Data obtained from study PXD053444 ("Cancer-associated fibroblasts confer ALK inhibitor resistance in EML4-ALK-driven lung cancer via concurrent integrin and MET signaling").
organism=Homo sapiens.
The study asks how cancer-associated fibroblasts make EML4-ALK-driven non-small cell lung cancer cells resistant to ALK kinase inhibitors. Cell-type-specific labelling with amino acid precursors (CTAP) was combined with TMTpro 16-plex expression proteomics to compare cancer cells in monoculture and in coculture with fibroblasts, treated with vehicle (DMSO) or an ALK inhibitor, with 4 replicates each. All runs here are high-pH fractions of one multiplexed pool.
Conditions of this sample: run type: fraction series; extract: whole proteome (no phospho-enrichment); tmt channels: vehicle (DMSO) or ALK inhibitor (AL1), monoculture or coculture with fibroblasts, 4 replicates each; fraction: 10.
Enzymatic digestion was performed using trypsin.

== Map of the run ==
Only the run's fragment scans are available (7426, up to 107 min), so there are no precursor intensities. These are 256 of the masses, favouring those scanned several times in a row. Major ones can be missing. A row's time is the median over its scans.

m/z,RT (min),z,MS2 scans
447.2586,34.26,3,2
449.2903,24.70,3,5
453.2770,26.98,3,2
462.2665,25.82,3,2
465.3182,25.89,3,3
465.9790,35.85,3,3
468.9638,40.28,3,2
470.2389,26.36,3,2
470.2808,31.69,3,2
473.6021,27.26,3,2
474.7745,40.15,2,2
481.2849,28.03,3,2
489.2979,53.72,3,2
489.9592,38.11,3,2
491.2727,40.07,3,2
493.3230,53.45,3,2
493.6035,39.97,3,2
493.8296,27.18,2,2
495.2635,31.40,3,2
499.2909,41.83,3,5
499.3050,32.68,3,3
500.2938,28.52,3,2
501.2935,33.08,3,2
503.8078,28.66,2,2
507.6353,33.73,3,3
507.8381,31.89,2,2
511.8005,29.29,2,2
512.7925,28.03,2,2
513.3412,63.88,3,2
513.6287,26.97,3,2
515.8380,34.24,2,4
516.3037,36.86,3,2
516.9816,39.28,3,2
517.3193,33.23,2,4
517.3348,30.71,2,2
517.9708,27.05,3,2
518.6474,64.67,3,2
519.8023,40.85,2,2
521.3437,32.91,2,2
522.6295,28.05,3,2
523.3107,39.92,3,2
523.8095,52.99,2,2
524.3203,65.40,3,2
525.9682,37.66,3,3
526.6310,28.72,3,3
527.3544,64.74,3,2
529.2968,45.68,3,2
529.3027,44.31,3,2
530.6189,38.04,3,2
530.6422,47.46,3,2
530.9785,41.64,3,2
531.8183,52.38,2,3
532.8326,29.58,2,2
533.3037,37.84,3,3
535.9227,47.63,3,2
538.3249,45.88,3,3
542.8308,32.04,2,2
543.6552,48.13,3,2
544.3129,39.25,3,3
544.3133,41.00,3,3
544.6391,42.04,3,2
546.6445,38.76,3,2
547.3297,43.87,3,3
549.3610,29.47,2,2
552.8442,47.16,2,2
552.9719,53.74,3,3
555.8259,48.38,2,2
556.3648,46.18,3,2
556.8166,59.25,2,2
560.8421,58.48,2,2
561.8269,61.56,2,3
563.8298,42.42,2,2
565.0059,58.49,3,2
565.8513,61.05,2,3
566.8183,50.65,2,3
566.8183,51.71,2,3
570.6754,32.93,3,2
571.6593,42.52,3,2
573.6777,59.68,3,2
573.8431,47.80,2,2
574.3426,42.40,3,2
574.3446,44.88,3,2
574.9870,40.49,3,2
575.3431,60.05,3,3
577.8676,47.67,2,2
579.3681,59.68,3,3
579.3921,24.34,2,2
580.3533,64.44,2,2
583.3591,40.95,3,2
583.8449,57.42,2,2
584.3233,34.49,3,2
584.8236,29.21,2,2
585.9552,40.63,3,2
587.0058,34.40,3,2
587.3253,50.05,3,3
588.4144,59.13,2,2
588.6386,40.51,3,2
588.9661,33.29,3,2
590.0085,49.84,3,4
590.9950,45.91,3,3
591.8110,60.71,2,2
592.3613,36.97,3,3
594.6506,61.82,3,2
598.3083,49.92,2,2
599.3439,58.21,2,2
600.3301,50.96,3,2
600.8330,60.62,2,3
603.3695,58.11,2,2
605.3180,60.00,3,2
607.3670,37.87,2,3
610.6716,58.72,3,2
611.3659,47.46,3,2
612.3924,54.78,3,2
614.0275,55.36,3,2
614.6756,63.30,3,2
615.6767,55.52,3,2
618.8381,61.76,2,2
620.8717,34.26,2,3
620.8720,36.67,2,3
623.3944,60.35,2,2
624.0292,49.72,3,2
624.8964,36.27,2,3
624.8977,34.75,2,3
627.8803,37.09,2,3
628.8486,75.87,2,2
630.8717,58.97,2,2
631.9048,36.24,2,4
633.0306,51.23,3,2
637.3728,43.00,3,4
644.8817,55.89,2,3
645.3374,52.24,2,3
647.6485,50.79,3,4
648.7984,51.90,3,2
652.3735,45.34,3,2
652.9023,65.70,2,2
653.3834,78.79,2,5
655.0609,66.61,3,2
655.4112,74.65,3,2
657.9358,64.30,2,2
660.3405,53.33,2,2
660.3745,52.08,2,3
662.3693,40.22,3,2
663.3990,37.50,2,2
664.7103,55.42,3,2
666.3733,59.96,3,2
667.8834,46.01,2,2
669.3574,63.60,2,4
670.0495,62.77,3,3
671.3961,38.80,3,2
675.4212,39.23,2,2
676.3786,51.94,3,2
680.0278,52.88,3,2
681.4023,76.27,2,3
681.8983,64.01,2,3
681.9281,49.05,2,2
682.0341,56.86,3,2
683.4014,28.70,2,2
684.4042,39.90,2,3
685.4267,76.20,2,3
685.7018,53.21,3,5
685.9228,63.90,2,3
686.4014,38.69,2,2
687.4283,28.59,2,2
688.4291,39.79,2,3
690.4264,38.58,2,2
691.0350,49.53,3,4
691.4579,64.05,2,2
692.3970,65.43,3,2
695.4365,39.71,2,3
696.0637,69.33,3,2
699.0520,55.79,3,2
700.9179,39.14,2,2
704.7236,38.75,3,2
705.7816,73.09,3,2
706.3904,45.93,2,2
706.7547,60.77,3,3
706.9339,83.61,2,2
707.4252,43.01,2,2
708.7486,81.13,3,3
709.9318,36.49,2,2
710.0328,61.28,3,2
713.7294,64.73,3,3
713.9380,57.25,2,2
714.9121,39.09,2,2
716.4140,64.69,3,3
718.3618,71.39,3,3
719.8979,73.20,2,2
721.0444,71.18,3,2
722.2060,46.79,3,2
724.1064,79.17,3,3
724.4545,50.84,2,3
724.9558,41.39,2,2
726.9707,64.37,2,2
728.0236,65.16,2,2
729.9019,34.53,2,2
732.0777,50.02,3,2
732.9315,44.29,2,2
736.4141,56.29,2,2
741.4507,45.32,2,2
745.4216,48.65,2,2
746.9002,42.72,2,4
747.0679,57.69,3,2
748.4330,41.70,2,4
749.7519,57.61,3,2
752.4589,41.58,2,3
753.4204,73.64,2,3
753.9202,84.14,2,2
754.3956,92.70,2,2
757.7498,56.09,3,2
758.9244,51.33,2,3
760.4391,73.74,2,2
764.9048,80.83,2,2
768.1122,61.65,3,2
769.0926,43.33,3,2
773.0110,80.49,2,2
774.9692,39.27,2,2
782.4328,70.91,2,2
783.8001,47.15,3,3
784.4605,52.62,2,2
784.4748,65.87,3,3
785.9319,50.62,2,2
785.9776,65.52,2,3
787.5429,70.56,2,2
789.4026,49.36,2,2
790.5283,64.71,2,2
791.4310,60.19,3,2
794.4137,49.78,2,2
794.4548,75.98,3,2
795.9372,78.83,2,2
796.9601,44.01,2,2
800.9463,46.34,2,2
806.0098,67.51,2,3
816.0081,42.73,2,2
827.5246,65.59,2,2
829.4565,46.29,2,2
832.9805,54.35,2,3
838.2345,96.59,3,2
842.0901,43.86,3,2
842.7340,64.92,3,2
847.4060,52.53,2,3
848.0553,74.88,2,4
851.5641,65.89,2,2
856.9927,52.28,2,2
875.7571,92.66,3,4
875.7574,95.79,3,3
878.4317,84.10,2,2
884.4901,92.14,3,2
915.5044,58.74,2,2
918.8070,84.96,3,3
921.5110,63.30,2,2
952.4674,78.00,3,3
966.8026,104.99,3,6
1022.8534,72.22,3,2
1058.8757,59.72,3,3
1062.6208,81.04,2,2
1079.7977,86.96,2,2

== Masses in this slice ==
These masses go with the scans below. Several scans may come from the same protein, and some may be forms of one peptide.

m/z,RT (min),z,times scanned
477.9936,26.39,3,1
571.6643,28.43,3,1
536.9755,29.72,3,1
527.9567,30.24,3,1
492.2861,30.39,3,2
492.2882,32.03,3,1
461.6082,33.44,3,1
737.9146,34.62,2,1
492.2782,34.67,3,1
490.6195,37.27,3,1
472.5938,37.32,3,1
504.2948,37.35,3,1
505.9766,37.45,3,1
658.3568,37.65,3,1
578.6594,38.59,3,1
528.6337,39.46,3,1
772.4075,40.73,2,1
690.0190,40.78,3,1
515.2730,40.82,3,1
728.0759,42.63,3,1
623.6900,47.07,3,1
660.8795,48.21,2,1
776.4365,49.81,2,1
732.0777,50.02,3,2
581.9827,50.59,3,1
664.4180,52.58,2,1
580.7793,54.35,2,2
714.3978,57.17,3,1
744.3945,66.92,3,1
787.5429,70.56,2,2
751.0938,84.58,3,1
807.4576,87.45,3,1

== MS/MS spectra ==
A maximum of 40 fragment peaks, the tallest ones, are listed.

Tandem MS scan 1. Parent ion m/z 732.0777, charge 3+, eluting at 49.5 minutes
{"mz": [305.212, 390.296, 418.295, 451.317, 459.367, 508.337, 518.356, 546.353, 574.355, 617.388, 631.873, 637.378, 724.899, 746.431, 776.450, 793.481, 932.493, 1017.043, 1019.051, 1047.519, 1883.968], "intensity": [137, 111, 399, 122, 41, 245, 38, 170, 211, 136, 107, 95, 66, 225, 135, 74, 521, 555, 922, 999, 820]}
Leading candidate: [TMTpro]-LQAEADDLQIREGK[TMTpro] (confidence 0.99)
What each peak is:
y1: 451.317
y2: 508.337
y3: 637.378
y4: 793.481
y7 2+: 574.355
y8 2+: 631.873
y10 2+: 724.899
b1: 418.295
b2: 546.353
b3: 617.388
b4: 746.431
b6: 932.493
b7: 1047.519
y4-NH3: 776.450
a1: 390.296
a2: 518.356
cleaved tag: 305.212

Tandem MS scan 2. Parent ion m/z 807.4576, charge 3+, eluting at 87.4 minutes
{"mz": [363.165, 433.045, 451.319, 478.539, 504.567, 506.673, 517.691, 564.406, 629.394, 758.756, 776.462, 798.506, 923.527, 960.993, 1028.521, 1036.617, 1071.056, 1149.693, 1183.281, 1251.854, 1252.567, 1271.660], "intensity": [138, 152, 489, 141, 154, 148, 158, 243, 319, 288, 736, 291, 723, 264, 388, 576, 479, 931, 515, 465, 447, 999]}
Leading candidate: [TMTpro]-GPGLFFILPC[Carbamidomethyl]TDSFIK[TMTpro] (confidence 0.99)
What each peak is:
y1: 451.319
y2: 564.406
y4: 798.506
y8: 1271.660
b4: 629.394
b5: 776.462
b6: 923.527
b7: 1036.617
b8: 1149.693

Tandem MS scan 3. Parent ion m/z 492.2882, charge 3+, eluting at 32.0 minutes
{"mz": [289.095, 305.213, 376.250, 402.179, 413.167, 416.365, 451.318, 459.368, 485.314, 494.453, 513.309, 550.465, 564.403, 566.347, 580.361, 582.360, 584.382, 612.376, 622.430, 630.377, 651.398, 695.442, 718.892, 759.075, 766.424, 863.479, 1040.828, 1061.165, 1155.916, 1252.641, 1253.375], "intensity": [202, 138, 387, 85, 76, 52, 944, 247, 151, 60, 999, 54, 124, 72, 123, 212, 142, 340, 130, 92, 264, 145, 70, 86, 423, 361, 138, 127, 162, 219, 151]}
Leading candidate: [TMTpro]-AHVPDAEK[TMTpro] (confidence 0.99)
What each peak is:
y1: 451.318
y2: 580.361
y3: 651.398
y4: 766.424
y5: 863.479
b1: 376.250
b2: 513.309
b3: 612.376
a2: 485.314
a3: 584.382
internal-PDAE: 413.167
cleaved tag: 305.213

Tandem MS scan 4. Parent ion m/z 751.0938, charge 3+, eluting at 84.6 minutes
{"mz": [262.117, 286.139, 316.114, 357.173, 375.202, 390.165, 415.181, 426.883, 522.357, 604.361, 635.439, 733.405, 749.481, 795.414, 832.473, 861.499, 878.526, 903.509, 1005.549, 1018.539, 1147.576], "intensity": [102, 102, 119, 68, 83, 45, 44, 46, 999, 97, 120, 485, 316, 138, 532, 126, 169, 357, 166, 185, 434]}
Leading candidate: [TMTpro]-AEVEVADELLENLAK[TMTpro] (confidence 0.99)
What each peak is:
y2: 522.357
y3: 635.439
y4: 749.481
y5: 878.526
b3: 604.361
b4: 733.405
b5: 832.473
b6: 903.509
b7: 1018.539
b8: 1147.576
y5-NH3: 861.499
internal-VAD: 286.139
internal-ADE: 316.114
internal-LEN: 357.173
internal-EVAD: 415.181

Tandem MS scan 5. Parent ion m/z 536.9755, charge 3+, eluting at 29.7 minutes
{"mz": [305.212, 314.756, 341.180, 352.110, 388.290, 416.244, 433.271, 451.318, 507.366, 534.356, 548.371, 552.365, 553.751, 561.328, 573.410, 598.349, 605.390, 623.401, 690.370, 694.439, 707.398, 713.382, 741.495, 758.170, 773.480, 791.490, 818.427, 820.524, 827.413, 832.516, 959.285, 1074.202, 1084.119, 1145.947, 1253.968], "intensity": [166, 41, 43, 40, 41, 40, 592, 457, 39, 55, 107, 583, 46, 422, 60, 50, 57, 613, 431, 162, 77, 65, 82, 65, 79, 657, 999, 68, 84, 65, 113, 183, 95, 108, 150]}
Leading candidate: [TMTpro]-QQEQPAATK[TMTpro] (confidence 0.99)
What each peak is:
y1: 451.318
y2: 552.365
y3: 623.401
y4: 694.439
y5: 791.490
b1: 433.271
b2: 561.328
b3: 690.370
b4: 818.427
y2-H2O: 534.356
y3-H2O: 605.390
y5-H2O: 773.480
internal-PAAT: 341.180
cleaved tag: 305.212

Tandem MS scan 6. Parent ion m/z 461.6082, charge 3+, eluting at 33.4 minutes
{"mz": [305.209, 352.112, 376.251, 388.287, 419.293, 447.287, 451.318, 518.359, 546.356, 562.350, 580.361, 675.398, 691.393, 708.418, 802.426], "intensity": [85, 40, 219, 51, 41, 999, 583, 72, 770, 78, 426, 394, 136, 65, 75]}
Leading candidate: [TMTpro]-AAVEQEK[TMTpro] (confidence 0.99)
What each peak is:
y1: 451.318
y2: 580.361
y3: 708.418
b1: 376.251
b2: 447.287
b3: 546.356
b4: 675.398
y2-H2O: 562.350
y3-NH3: 691.393
a2: 419.293
a3: 518.359

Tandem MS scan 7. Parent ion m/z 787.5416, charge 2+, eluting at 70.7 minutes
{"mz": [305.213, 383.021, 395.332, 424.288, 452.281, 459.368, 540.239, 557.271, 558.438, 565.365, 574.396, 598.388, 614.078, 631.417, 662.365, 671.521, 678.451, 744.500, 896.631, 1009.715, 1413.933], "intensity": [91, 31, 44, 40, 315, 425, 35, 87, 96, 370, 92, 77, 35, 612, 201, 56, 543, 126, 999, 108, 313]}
Leading candidate: no confident match

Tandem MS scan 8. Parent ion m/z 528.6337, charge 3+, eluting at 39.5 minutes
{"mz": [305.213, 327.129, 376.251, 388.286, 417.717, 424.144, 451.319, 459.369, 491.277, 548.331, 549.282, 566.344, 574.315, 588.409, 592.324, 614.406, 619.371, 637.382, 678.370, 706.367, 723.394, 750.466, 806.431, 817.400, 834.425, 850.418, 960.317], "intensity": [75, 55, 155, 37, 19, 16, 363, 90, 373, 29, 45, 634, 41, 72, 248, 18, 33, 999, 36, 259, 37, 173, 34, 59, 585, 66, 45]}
Leading candidate: [TMTpro]-ADTNQLADK[TMTpro] (confidence 0.99)
What each peak is:
y1: 451.319
y2: 566.344
y3: 637.382
y4: 750.466
b1: 376.251
b2: 491.277
b3: 592.324
b4: 706.367
b5: 834.425
y2-H2O: 548.331
y3-H2O: 619.371
b3-H2O: 574.315
b5-NH3: 817.400
a4: 678.370
a5: 806.431
cleaved tag: 305.213

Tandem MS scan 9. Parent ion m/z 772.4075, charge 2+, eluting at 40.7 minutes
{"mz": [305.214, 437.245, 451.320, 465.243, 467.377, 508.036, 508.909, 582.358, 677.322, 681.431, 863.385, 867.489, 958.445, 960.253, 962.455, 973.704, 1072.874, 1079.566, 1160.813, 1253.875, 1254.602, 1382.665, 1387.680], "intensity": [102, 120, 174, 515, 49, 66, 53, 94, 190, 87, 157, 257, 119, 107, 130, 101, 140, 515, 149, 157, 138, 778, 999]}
Leading candidate: [TMTpro]-C[Carbamidomethyl]PDGEVMK[TMTpro] (confidence 0.98)
What each peak is:
y1: 451.320
y2: 582.358
y3: 681.431
y5: 867.489
y7: 1079.566
b1: 465.243
b3: 677.322
b5: 863.385
b6: 962.455
a1: 437.245
cleaved tag: 305.214

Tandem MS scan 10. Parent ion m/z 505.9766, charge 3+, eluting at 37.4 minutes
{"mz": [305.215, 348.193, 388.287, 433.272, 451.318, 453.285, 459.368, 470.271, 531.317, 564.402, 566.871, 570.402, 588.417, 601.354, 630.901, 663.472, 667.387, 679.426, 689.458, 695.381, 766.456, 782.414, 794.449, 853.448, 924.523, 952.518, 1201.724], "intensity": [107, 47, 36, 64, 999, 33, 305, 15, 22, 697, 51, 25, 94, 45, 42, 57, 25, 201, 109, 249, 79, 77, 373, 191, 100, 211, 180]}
Leading candidate: ASPQLREAVLK[TMTpro] (confidence 0.99)
What each peak is:
y1: 451.318
y2: 564.402
y3: 663.472
y7 2+: 566.871
y8 2+: 630.901
y9 2+: 679.426
y9 3+: 453.285
b7: 782.414
b8: 853.448
b9: 952.518
a9: 924.523
internal-LREA: 470.271
internal-PQLREA: 695.381
cleaved tag: 305.215

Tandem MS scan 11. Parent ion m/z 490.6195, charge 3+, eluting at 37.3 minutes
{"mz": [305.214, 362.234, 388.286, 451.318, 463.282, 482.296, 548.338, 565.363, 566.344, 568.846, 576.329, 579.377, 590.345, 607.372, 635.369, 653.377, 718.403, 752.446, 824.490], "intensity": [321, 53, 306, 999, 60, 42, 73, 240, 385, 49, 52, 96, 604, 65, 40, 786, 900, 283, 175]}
Leading candidate: [TMTpro]-GEVQVSDK[TMTpro] (confidence 0.99)
What each peak is:
y1: 451.318
y2: 566.344
y3: 653.377
y4: 752.446
b1: 362.234
b3: 590.345
b4: 718.403
y2-H2O: 548.338
y3-H2O: 635.369
a2: 463.282
cleaved tag: 305.214

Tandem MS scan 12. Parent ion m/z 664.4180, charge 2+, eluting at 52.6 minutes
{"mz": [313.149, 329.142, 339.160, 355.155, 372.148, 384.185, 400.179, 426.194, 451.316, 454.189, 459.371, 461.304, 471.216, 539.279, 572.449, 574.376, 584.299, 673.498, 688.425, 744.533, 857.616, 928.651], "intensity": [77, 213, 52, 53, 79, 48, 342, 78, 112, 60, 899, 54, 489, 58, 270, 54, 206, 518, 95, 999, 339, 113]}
Leading candidate: unidentified

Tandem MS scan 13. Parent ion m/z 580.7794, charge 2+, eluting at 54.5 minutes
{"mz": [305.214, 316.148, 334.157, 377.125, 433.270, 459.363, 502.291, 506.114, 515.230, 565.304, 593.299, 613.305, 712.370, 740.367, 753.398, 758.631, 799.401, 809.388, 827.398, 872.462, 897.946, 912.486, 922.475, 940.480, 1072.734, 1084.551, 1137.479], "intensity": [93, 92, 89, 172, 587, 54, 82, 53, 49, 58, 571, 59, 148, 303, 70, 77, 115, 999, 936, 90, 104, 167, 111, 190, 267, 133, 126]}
Leading candidate: [TMTpro]-QC[Carbamidomethyl]FSLSD (confidence 0.95)
What each peak is:
y3: 334.157
b1: 433.270
b2: 593.299
b3: 740.367
b4: 827.398
b5: 940.480
y3-H2O: 316.148
b4-H2O: 809.388
b5-H2O: 922.475
a2: 565.304
a3: 712.370
a4: 799.401
a5: 912.486
cleaved tag: 305.214

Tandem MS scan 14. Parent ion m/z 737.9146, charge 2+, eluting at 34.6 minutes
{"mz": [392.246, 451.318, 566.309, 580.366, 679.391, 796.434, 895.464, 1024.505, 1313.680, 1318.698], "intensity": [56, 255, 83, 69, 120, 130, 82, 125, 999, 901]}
Leading candidate: [TMTpro]-SSSISEEK[TMTpro] (confidence 0.99)
What each peak is:
y1: 451.318
y2: 580.366
y4: 796.434
b1: 392.246
b3: 566.309
b4: 679.391
b6: 895.464
b7: 1024.505

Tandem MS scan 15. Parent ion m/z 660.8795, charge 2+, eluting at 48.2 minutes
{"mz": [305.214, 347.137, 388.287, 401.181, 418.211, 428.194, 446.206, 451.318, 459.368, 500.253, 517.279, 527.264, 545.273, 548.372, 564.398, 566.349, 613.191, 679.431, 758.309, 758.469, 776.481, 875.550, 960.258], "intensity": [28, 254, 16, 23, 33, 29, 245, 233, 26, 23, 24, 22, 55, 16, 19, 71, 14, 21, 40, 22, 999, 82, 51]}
Leading candidate: SMQVVPLDK[TMTpro] (confidence 0.99)
What each peak is:
y1: 451.318
y2: 566.349
y3: 679.431
y4: 776.481
y5: 875.550
b3: 347.137
b4: 446.206
b5: 545.273
y4-H2O: 758.469
b4-H2O: 428.194
b5-H2O: 527.264
a4: 418.211
a5: 517.279
cleaved tag: 305.214

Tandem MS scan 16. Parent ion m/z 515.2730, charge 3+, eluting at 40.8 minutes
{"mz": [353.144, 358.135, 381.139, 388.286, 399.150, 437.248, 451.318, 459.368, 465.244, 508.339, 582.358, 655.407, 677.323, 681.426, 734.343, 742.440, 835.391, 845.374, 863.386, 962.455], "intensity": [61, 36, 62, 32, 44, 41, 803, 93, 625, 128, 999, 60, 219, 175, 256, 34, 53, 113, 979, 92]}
Same neutral mass as scan 9, at another charge and at about the same time. Recurring here: that scan's b1, b3, b5, b6, y1, y2 and y3.
Leading candidate: [TMTpro]-C[Carbamidomethyl]PDGEVMK[TMTpro] (confidence 0.99)
What each peak is:
y1: 451.318
y2: 582.358
y3: 681.426
b1: 465.244
b3: 677.323
b4: 734.343
b5: 863.386
b6: 962.455
b5-H2O: 845.374
a1: 437.248
a5: 835.391
internal-PDGE: 399.150

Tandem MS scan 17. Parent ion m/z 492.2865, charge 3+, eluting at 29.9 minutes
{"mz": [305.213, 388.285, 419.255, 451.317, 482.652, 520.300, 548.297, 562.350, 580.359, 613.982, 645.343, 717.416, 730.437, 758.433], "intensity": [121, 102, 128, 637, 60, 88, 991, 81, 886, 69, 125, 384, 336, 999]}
Leading candidate: [TMTpro]-NEPLHEK[TMTpro] (confidence 0.99)
What each peak is:
y1: 451.317
y2: 580.359
y3: 717.416
b1: 419.255
b2: 548.297
b3: 645.343
b4: 758.433
y2-H2O: 562.350
a2: 520.300
a4: 730.437
cleaved tag: 305.213

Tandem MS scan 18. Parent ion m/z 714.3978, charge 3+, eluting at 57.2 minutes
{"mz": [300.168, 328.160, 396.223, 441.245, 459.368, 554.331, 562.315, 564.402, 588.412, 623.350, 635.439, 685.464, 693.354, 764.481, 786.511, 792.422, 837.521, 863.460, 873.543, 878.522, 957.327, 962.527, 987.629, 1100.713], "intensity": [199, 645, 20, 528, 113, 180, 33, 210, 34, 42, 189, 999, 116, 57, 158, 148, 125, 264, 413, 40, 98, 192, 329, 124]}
Leading candidate: [TMTpro]-EQMVAVTEANEALK[TMTpro] (confidence 0.99)
What each peak is:
y2: 564.402
y3: 635.439
y4: 764.481
y5: 878.522
b2: 562.315
b3: 693.354
b4: 792.422
b5: 863.460
b6: 962.527

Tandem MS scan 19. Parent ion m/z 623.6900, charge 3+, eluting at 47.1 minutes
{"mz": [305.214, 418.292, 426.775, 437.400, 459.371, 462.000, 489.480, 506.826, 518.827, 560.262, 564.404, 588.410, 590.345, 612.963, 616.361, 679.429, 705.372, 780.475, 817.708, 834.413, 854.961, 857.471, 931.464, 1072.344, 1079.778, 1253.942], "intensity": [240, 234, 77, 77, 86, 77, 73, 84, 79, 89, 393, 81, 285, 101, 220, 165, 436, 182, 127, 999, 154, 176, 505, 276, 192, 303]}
Leading candidate: [TMTpro]-LGDDEVRTDLK[TMTpro] (confidence 0.99)
What each peak is:
y2: 564.404
y3: 679.429
y4: 780.475
b1: 418.292
b3: 590.345
b4: 705.372
b5: 834.413
cleaved tag: 305.214

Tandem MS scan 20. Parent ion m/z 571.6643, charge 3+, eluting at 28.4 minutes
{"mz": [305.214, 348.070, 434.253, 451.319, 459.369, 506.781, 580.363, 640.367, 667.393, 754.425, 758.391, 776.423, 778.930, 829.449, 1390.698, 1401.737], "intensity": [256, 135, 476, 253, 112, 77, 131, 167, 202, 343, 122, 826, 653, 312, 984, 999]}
Leading candidate: [TMTpro]-EQRQLSSEK[TMTpro] (confidence 0.99)
What each peak is:
y1: 451.319
y2: 580.363
y3: 667.393
y4: 754.425
y8 2+: 640.367
b1: 434.253
b4-NH3: 829.449
cleaved tag: 305.214

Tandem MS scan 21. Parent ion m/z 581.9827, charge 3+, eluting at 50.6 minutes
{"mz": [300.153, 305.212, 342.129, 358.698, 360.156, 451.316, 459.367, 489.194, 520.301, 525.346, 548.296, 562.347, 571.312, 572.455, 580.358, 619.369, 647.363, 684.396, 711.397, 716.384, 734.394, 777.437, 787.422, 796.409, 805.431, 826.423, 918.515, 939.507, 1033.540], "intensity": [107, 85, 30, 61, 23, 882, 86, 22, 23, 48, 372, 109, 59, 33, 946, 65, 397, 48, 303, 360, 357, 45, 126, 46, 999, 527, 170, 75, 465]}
Leading candidate: [TMTpro]-ENVSALDMEK[TMTpro] (confidence 0.99)
What each peak is:
y1: 451.316
y2: 580.358
y3: 711.397
y4: 826.423
y5: 939.507
b2: 548.296
b3: 647.363
b4: 734.394
b5: 805.431
b6: 918.515
b7: 1033.540
y2-H2O: 562.347
b4-H2O: 716.384
b5-H2O: 787.422
a2: 520.301
a3: 619.369
a5: 777.437
internal-ALD: 300.153
internal-LDM: 360.156
internal-LDME: 489.194
cleaved tag: 305.212

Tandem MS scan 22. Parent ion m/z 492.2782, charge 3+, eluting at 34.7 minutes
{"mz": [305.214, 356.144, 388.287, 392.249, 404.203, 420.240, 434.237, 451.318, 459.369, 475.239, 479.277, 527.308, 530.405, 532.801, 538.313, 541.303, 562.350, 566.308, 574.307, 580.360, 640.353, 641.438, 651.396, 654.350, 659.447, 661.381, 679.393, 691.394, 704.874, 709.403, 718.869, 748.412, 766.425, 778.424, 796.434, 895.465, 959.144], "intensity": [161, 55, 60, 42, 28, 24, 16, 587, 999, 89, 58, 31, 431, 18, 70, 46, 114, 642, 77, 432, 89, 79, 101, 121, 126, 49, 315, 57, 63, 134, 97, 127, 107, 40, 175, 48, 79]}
Same neutral mass as scan 14, in a different charge state and at about the same time. Recurring here: scan 14's b1, b3, b4, b6, y1, y2 and y4.
Leading candidate: [TMTpro]-SSSISEEK[TMTpro] (confidence 0.99)
What each peak is:
y1: 451.318
y2: 580.360
y3: 709.403
y4: 796.434
b1: 392.249
b2: 479.277
b3: 566.308
b4: 679.393
b5: 766.425
b6: 895.465
y2-H2O: 562.350
y3-H2O: 691.394
y4-H2O: 778.424
b4-H2O: 661.381
b5-H2O: 748.412
a3: 538.313
a4: 651.396
cleaved tag: 305.214

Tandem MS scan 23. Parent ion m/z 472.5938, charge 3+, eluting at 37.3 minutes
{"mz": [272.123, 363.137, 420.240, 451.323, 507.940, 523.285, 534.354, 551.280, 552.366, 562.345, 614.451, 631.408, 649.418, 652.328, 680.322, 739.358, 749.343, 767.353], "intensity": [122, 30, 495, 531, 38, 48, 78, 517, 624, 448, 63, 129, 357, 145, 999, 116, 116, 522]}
Leading candidate: [TMTpro]-DMESPTK[TMTpro] (confidence 0.99)
What each peak is:
y1: 451.323
y2: 552.366
y3: 649.418
b1: 420.240
b2: 551.280
b3: 680.322
b4: 767.353
y2-H2O: 534.354
y3-H2O: 631.408
b4-H2O: 749.343
a2: 523.285
a3: 652.328
a4: 739.358

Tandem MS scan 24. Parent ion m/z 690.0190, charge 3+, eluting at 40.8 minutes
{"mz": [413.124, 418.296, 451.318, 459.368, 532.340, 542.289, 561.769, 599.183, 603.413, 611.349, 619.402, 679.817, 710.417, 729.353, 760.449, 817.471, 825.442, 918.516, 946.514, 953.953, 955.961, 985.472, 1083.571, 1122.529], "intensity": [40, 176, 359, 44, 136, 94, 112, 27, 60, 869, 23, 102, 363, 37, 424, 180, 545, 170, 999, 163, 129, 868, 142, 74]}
Leading candidate: [TMTpro]-LNVEGEHC[Carbamidomethyl]DVC[Carbamidomethyl]K[TMTpro] (confidence 0.99)
What each peak is:
y1: 451.318
y2: 611.349
y3: 710.417
y4: 825.442
y5: 985.472
y6: 1122.529
y6 2+: 561.769
b1: 418.296
b2: 532.340
b4: 760.449
b5: 817.471
b6: 946.514
b7: 1083.571
b7 2+: 542.289
b9 2+: 679.817
b10 2+: 729.353
a3: 603.413
a6: 918.516
internal-HC[Carbamidomethyl]D: 413.124

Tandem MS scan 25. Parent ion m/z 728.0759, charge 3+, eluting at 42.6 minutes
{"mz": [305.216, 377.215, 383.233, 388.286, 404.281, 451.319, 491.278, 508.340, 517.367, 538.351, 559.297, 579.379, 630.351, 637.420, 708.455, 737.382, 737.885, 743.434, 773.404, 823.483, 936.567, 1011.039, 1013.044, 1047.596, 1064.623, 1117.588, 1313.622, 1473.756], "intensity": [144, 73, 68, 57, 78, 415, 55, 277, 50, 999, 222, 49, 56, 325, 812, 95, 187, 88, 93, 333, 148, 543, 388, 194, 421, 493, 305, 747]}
Leading candidate: [TMTpro]-GERLNQDQLDAVSK[TMTpro] picked at isotope +1 (confidence 0.99)
What each peak is:
y1: 451.319
y2: 538.351
y3: 637.420
y4: 708.455
y5: 823.483
y6: 936.567
y7: 1064.623
b2: 491.278
b7: 1117.588
b7 2+: 559.297
b10: 1473.756
b10 2+: 737.382
y7-NH3: 1047.596
b3-NH3: 630.351
b4-NH3: 743.434
cleaved tag: 305.216
b10 2+ isotope: 737.885

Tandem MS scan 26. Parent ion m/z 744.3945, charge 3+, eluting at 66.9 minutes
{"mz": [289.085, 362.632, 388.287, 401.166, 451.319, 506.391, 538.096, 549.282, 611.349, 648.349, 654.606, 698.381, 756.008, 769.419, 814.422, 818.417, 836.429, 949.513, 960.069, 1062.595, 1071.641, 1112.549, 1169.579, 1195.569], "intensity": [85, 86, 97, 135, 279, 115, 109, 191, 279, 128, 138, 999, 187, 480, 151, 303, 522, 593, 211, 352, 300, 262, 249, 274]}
Leading candidate: [TMTpro]-EDVSTLIGDDLASC[Carbamidomethyl]K[TMTpro] (confidence 0.99)
What each peak is:
y1: 451.319
y2: 611.349
y3: 698.381
y4: 769.419
y7: 1112.549
y8: 1169.579
b2: 549.282
b3: 648.349
b5: 836.429
b6: 949.513
b7: 1062.595
b5-H2O: 818.417
internal-IGDD: 401.166

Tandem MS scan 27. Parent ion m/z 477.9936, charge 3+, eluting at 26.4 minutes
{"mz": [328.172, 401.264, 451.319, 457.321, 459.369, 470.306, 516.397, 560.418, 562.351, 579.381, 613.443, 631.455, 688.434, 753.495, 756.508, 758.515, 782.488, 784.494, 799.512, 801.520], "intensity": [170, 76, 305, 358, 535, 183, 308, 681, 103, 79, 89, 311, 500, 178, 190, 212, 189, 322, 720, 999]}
Leading candidate: no reliable match

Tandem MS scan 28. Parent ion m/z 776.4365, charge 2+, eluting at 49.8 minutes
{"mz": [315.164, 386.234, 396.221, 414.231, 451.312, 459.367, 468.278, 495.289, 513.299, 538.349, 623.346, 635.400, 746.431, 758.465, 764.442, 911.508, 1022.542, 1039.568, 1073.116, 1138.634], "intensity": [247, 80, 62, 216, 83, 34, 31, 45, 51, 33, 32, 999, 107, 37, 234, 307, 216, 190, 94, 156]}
Leading candidate: TVNVVQFEPSK[TMTpro] (confidence 0.99)
What each peak is:
y1: 451.312
y2: 538.349
y3: 635.400
y4: 764.442
y5: 911.508
y6: 1039.568
y7: 1138.634
b3: 315.164
b4: 414.231
b5: 513.299
y4-H2O: 746.431
y6-NH3: 1022.542
b4-H2O: 396.221
b5-H2O: 495.289
b6-H2O: 623.346
a4: 386.234

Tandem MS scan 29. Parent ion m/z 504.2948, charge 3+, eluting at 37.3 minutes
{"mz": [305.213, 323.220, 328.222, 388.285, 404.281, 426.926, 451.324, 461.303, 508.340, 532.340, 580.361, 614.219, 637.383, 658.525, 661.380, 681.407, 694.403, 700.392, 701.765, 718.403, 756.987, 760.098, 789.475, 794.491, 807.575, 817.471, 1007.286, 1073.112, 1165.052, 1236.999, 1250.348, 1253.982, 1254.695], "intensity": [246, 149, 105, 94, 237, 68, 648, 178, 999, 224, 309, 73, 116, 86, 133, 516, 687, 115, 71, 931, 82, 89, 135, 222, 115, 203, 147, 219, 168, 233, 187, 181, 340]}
Leading candidate: [TMTpro]-VQEGVGEGK[TMTpro] (confidence 0.99)
What each peak is:
y2: 508.340
y3: 637.383
y4: 694.403
b1: 404.281
b2: 532.340
b3: 661.380
b4: 718.403
b5: 817.471
b4-H2O: 700.392
a5: 789.475
cleaved tag: 305.213

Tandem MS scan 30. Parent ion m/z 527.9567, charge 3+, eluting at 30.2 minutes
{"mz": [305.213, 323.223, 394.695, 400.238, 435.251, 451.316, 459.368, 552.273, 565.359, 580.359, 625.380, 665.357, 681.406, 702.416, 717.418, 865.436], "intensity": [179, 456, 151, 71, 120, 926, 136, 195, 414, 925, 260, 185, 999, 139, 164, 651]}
Leading candidate: [TMTpro]-SC[Carbamidomethyl]IEAHEK[TMTpro] (confidence 0.99)
What each peak is:
y1: 451.316
y2: 580.359
y3: 717.418
b2: 552.273
b3: 665.357
b5: 865.436
cleaved tag: 305.213

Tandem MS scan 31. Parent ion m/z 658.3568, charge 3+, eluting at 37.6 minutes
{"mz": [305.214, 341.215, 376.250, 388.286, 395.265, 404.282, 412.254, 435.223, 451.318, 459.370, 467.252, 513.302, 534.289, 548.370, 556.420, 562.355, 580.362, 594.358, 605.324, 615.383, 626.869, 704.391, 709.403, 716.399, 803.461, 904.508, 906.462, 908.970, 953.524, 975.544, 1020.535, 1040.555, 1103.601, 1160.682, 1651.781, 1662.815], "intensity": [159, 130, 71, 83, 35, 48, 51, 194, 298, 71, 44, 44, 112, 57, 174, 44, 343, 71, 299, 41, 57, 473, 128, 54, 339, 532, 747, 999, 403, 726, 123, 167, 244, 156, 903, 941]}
Leading candidate: [TMTpro]-ASGRGAESPFEEK[TMTpro] (confidence 0.99)
What each peak is:
y1: 451.318
y2: 580.362
y3: 709.403
y5: 953.524
y6: 1040.555
b1: 376.250
b7 2+: 467.252
b8: 1020.535
y2-H2O: 562.355
b5-NH3: 716.399
cleaved tag: 305.214

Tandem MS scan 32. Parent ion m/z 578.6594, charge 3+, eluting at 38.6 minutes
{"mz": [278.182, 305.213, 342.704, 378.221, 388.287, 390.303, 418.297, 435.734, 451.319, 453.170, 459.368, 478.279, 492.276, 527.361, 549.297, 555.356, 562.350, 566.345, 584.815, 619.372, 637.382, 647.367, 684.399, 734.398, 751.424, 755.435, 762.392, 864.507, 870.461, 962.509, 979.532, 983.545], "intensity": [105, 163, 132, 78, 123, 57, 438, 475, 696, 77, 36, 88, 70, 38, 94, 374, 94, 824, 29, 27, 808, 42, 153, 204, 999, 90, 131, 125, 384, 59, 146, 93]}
Leading candidate: [TMTpro]-IHEADINADK[TMTpro] (confidence 0.99)
What each peak is:
y1: 451.319
y2: 566.345
y3: 637.382
y4: 751.424
y5: 864.507
y6: 979.532
b1: 418.297
b2: 555.356
b2 2+: 278.182
b3: 684.399
b3 2+: 342.704
b4: 755.435
b4 2+: 378.221
b5: 870.461
b5 2+: 435.734
b6: 983.545
b6 2+: 492.276
b7 2+: 549.297
b8 2+: 584.815
y3-H2O: 619.372
y4-NH3: 734.398
y6-NH3: 962.509
a1: 390.303
a2: 527.361
internal-HEAD: 453.170
cleaved tag: 305.213

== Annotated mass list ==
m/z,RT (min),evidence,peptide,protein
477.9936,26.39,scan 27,unknown,-
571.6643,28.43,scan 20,[TMTpro]-EQRQLSSEK[TMTpro],EEA1
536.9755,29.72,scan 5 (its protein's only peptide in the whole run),[TMTpro]-QQEQPAATK[TMTpro],RFC5 (rests on one peptide)
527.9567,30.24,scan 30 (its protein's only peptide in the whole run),[TMTpro]-SC[Carbamidomethyl]IEAHEK[TMTpro],MKRN1 (rests on one peptide)
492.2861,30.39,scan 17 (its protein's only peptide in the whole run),[TMTpro]-NEPLHEK[TMTpro],LMOD1 (rests on one peptide)
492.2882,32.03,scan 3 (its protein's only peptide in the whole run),[TMTpro]-AHVPDAEK[TMTpro],PTPN21 (rests on one peptide)
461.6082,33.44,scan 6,[TMTpro]-AAVEQEK[TMTpro],EEA1
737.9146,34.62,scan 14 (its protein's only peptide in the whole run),[TMTpro]-SSSISEEK[TMTpro],ACIN1 (rests on one peptide)
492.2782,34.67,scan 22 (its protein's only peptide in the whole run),[TMTpro]-SSSISEEK[TMTpro],ACIN1 (rests on one peptide)
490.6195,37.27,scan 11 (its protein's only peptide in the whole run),[TMTpro]-GEVQVSDK[TMTpro],SBDS (rests on one peptide)
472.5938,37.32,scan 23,[TMTpro]-DMESPTK[TMTpro],MAP4
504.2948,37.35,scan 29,[TMTpro]-VQEGVGEGK[TMTpro],PPAN
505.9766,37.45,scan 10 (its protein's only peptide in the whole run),ASPQLREAVLK[TMTpro],COL6A3 (rests on one peptide)
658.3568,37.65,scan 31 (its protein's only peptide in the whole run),[TMTpro]-ASGRGAESPFEEK[TMTpro],MAP1B (rests on one peptide)
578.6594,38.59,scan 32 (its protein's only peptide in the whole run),[TMTpro]-IHEADINADK[TMTpro],SERINC3 (rests on one peptide)
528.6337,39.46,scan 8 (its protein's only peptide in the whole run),[TMTpro]-ADTNQLADK[TMTpro],TGOLN2 (rests on one peptide)
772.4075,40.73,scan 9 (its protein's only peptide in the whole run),[TMTpro]-C[Carbamidomethyl]PDGEVMK[TMTpro],CCN2 (rests on one peptide)
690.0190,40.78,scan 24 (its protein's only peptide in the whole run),[TMTpro]-LNVEGEHC[Carbamidomethyl]DVC[Carbamidomethyl]K[TMTpro],LAMB1 (rests on one peptide)
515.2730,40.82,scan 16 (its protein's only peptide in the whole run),[TMTpro]-C[Carbamidomethyl]PDGEVMK[TMTpro],CCN2 (rests on one peptide)
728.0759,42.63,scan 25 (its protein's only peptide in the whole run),[TMTpro]-GERLNQDQLDAVSK[TMTpro] picked at isotope +1,CAPRIN1 (rests on one peptide)
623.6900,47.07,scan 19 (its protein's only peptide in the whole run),[TMTpro]-LGDDEVRTDLK[TMTpro],CAPRIN1 (rests on one peptide)
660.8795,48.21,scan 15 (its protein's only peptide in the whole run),SMQVVPLDK[TMTpro],GNL3 (rests on one peptide)
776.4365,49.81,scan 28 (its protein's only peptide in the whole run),TVNVVQFEPSK[TMTpro],GARS1 (rests on one peptide)
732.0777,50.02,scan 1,[TMTpro]-LQAEADDLQIREGK[TMTpro],GOLGA3
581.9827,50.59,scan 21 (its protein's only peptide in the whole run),[TMTpro]-ENVSALDMEK[TMTpro],PNN (rests on one peptide)
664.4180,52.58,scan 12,unknown,-
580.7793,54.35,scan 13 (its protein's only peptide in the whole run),[TMTpro]-QC[Carbamidomethyl]FSLSD,FAP (rests on one peptide)
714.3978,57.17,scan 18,[TMTpro]-EQMVAVTEANEALK[TMTpro],GOLGA3
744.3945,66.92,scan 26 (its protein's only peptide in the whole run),[TMTpro]-EDVSTLIGDDLASC[Carbamidomethyl]K[TMTpro],THUMPD3 (rests on one peptide)
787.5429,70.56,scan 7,unknown,-
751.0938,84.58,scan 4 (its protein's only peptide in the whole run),[TMTpro]-AEVEVADELLENLAK[TMTpro],GET4 (rests on one peptide)
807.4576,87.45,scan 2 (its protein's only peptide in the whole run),[TMTpro]-GPGLFFILPC[Carbamidomethyl]TDSFIK[TMTpro],STOM (rests on one peptide)

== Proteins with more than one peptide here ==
- Scans 1 and 18: 2 peptides of Golgin subfamily A member 3 (GOLGA3, Q08378). These scans cover residues 944-957 and 1233-1246 of its 1498 residues.
- Scans 6 and 20: 2 peptides of Early endosome antigen 1 (EEA1, Q15075). These scans cover residues 439-447 and 1184-1190 of its 1411 residues.
- Scans 19 and 25: 2 peptides of Caprin-1 (CAPRIN1, Q14444). These scans cover residues 85-98 and 159-169 of its 709 residues.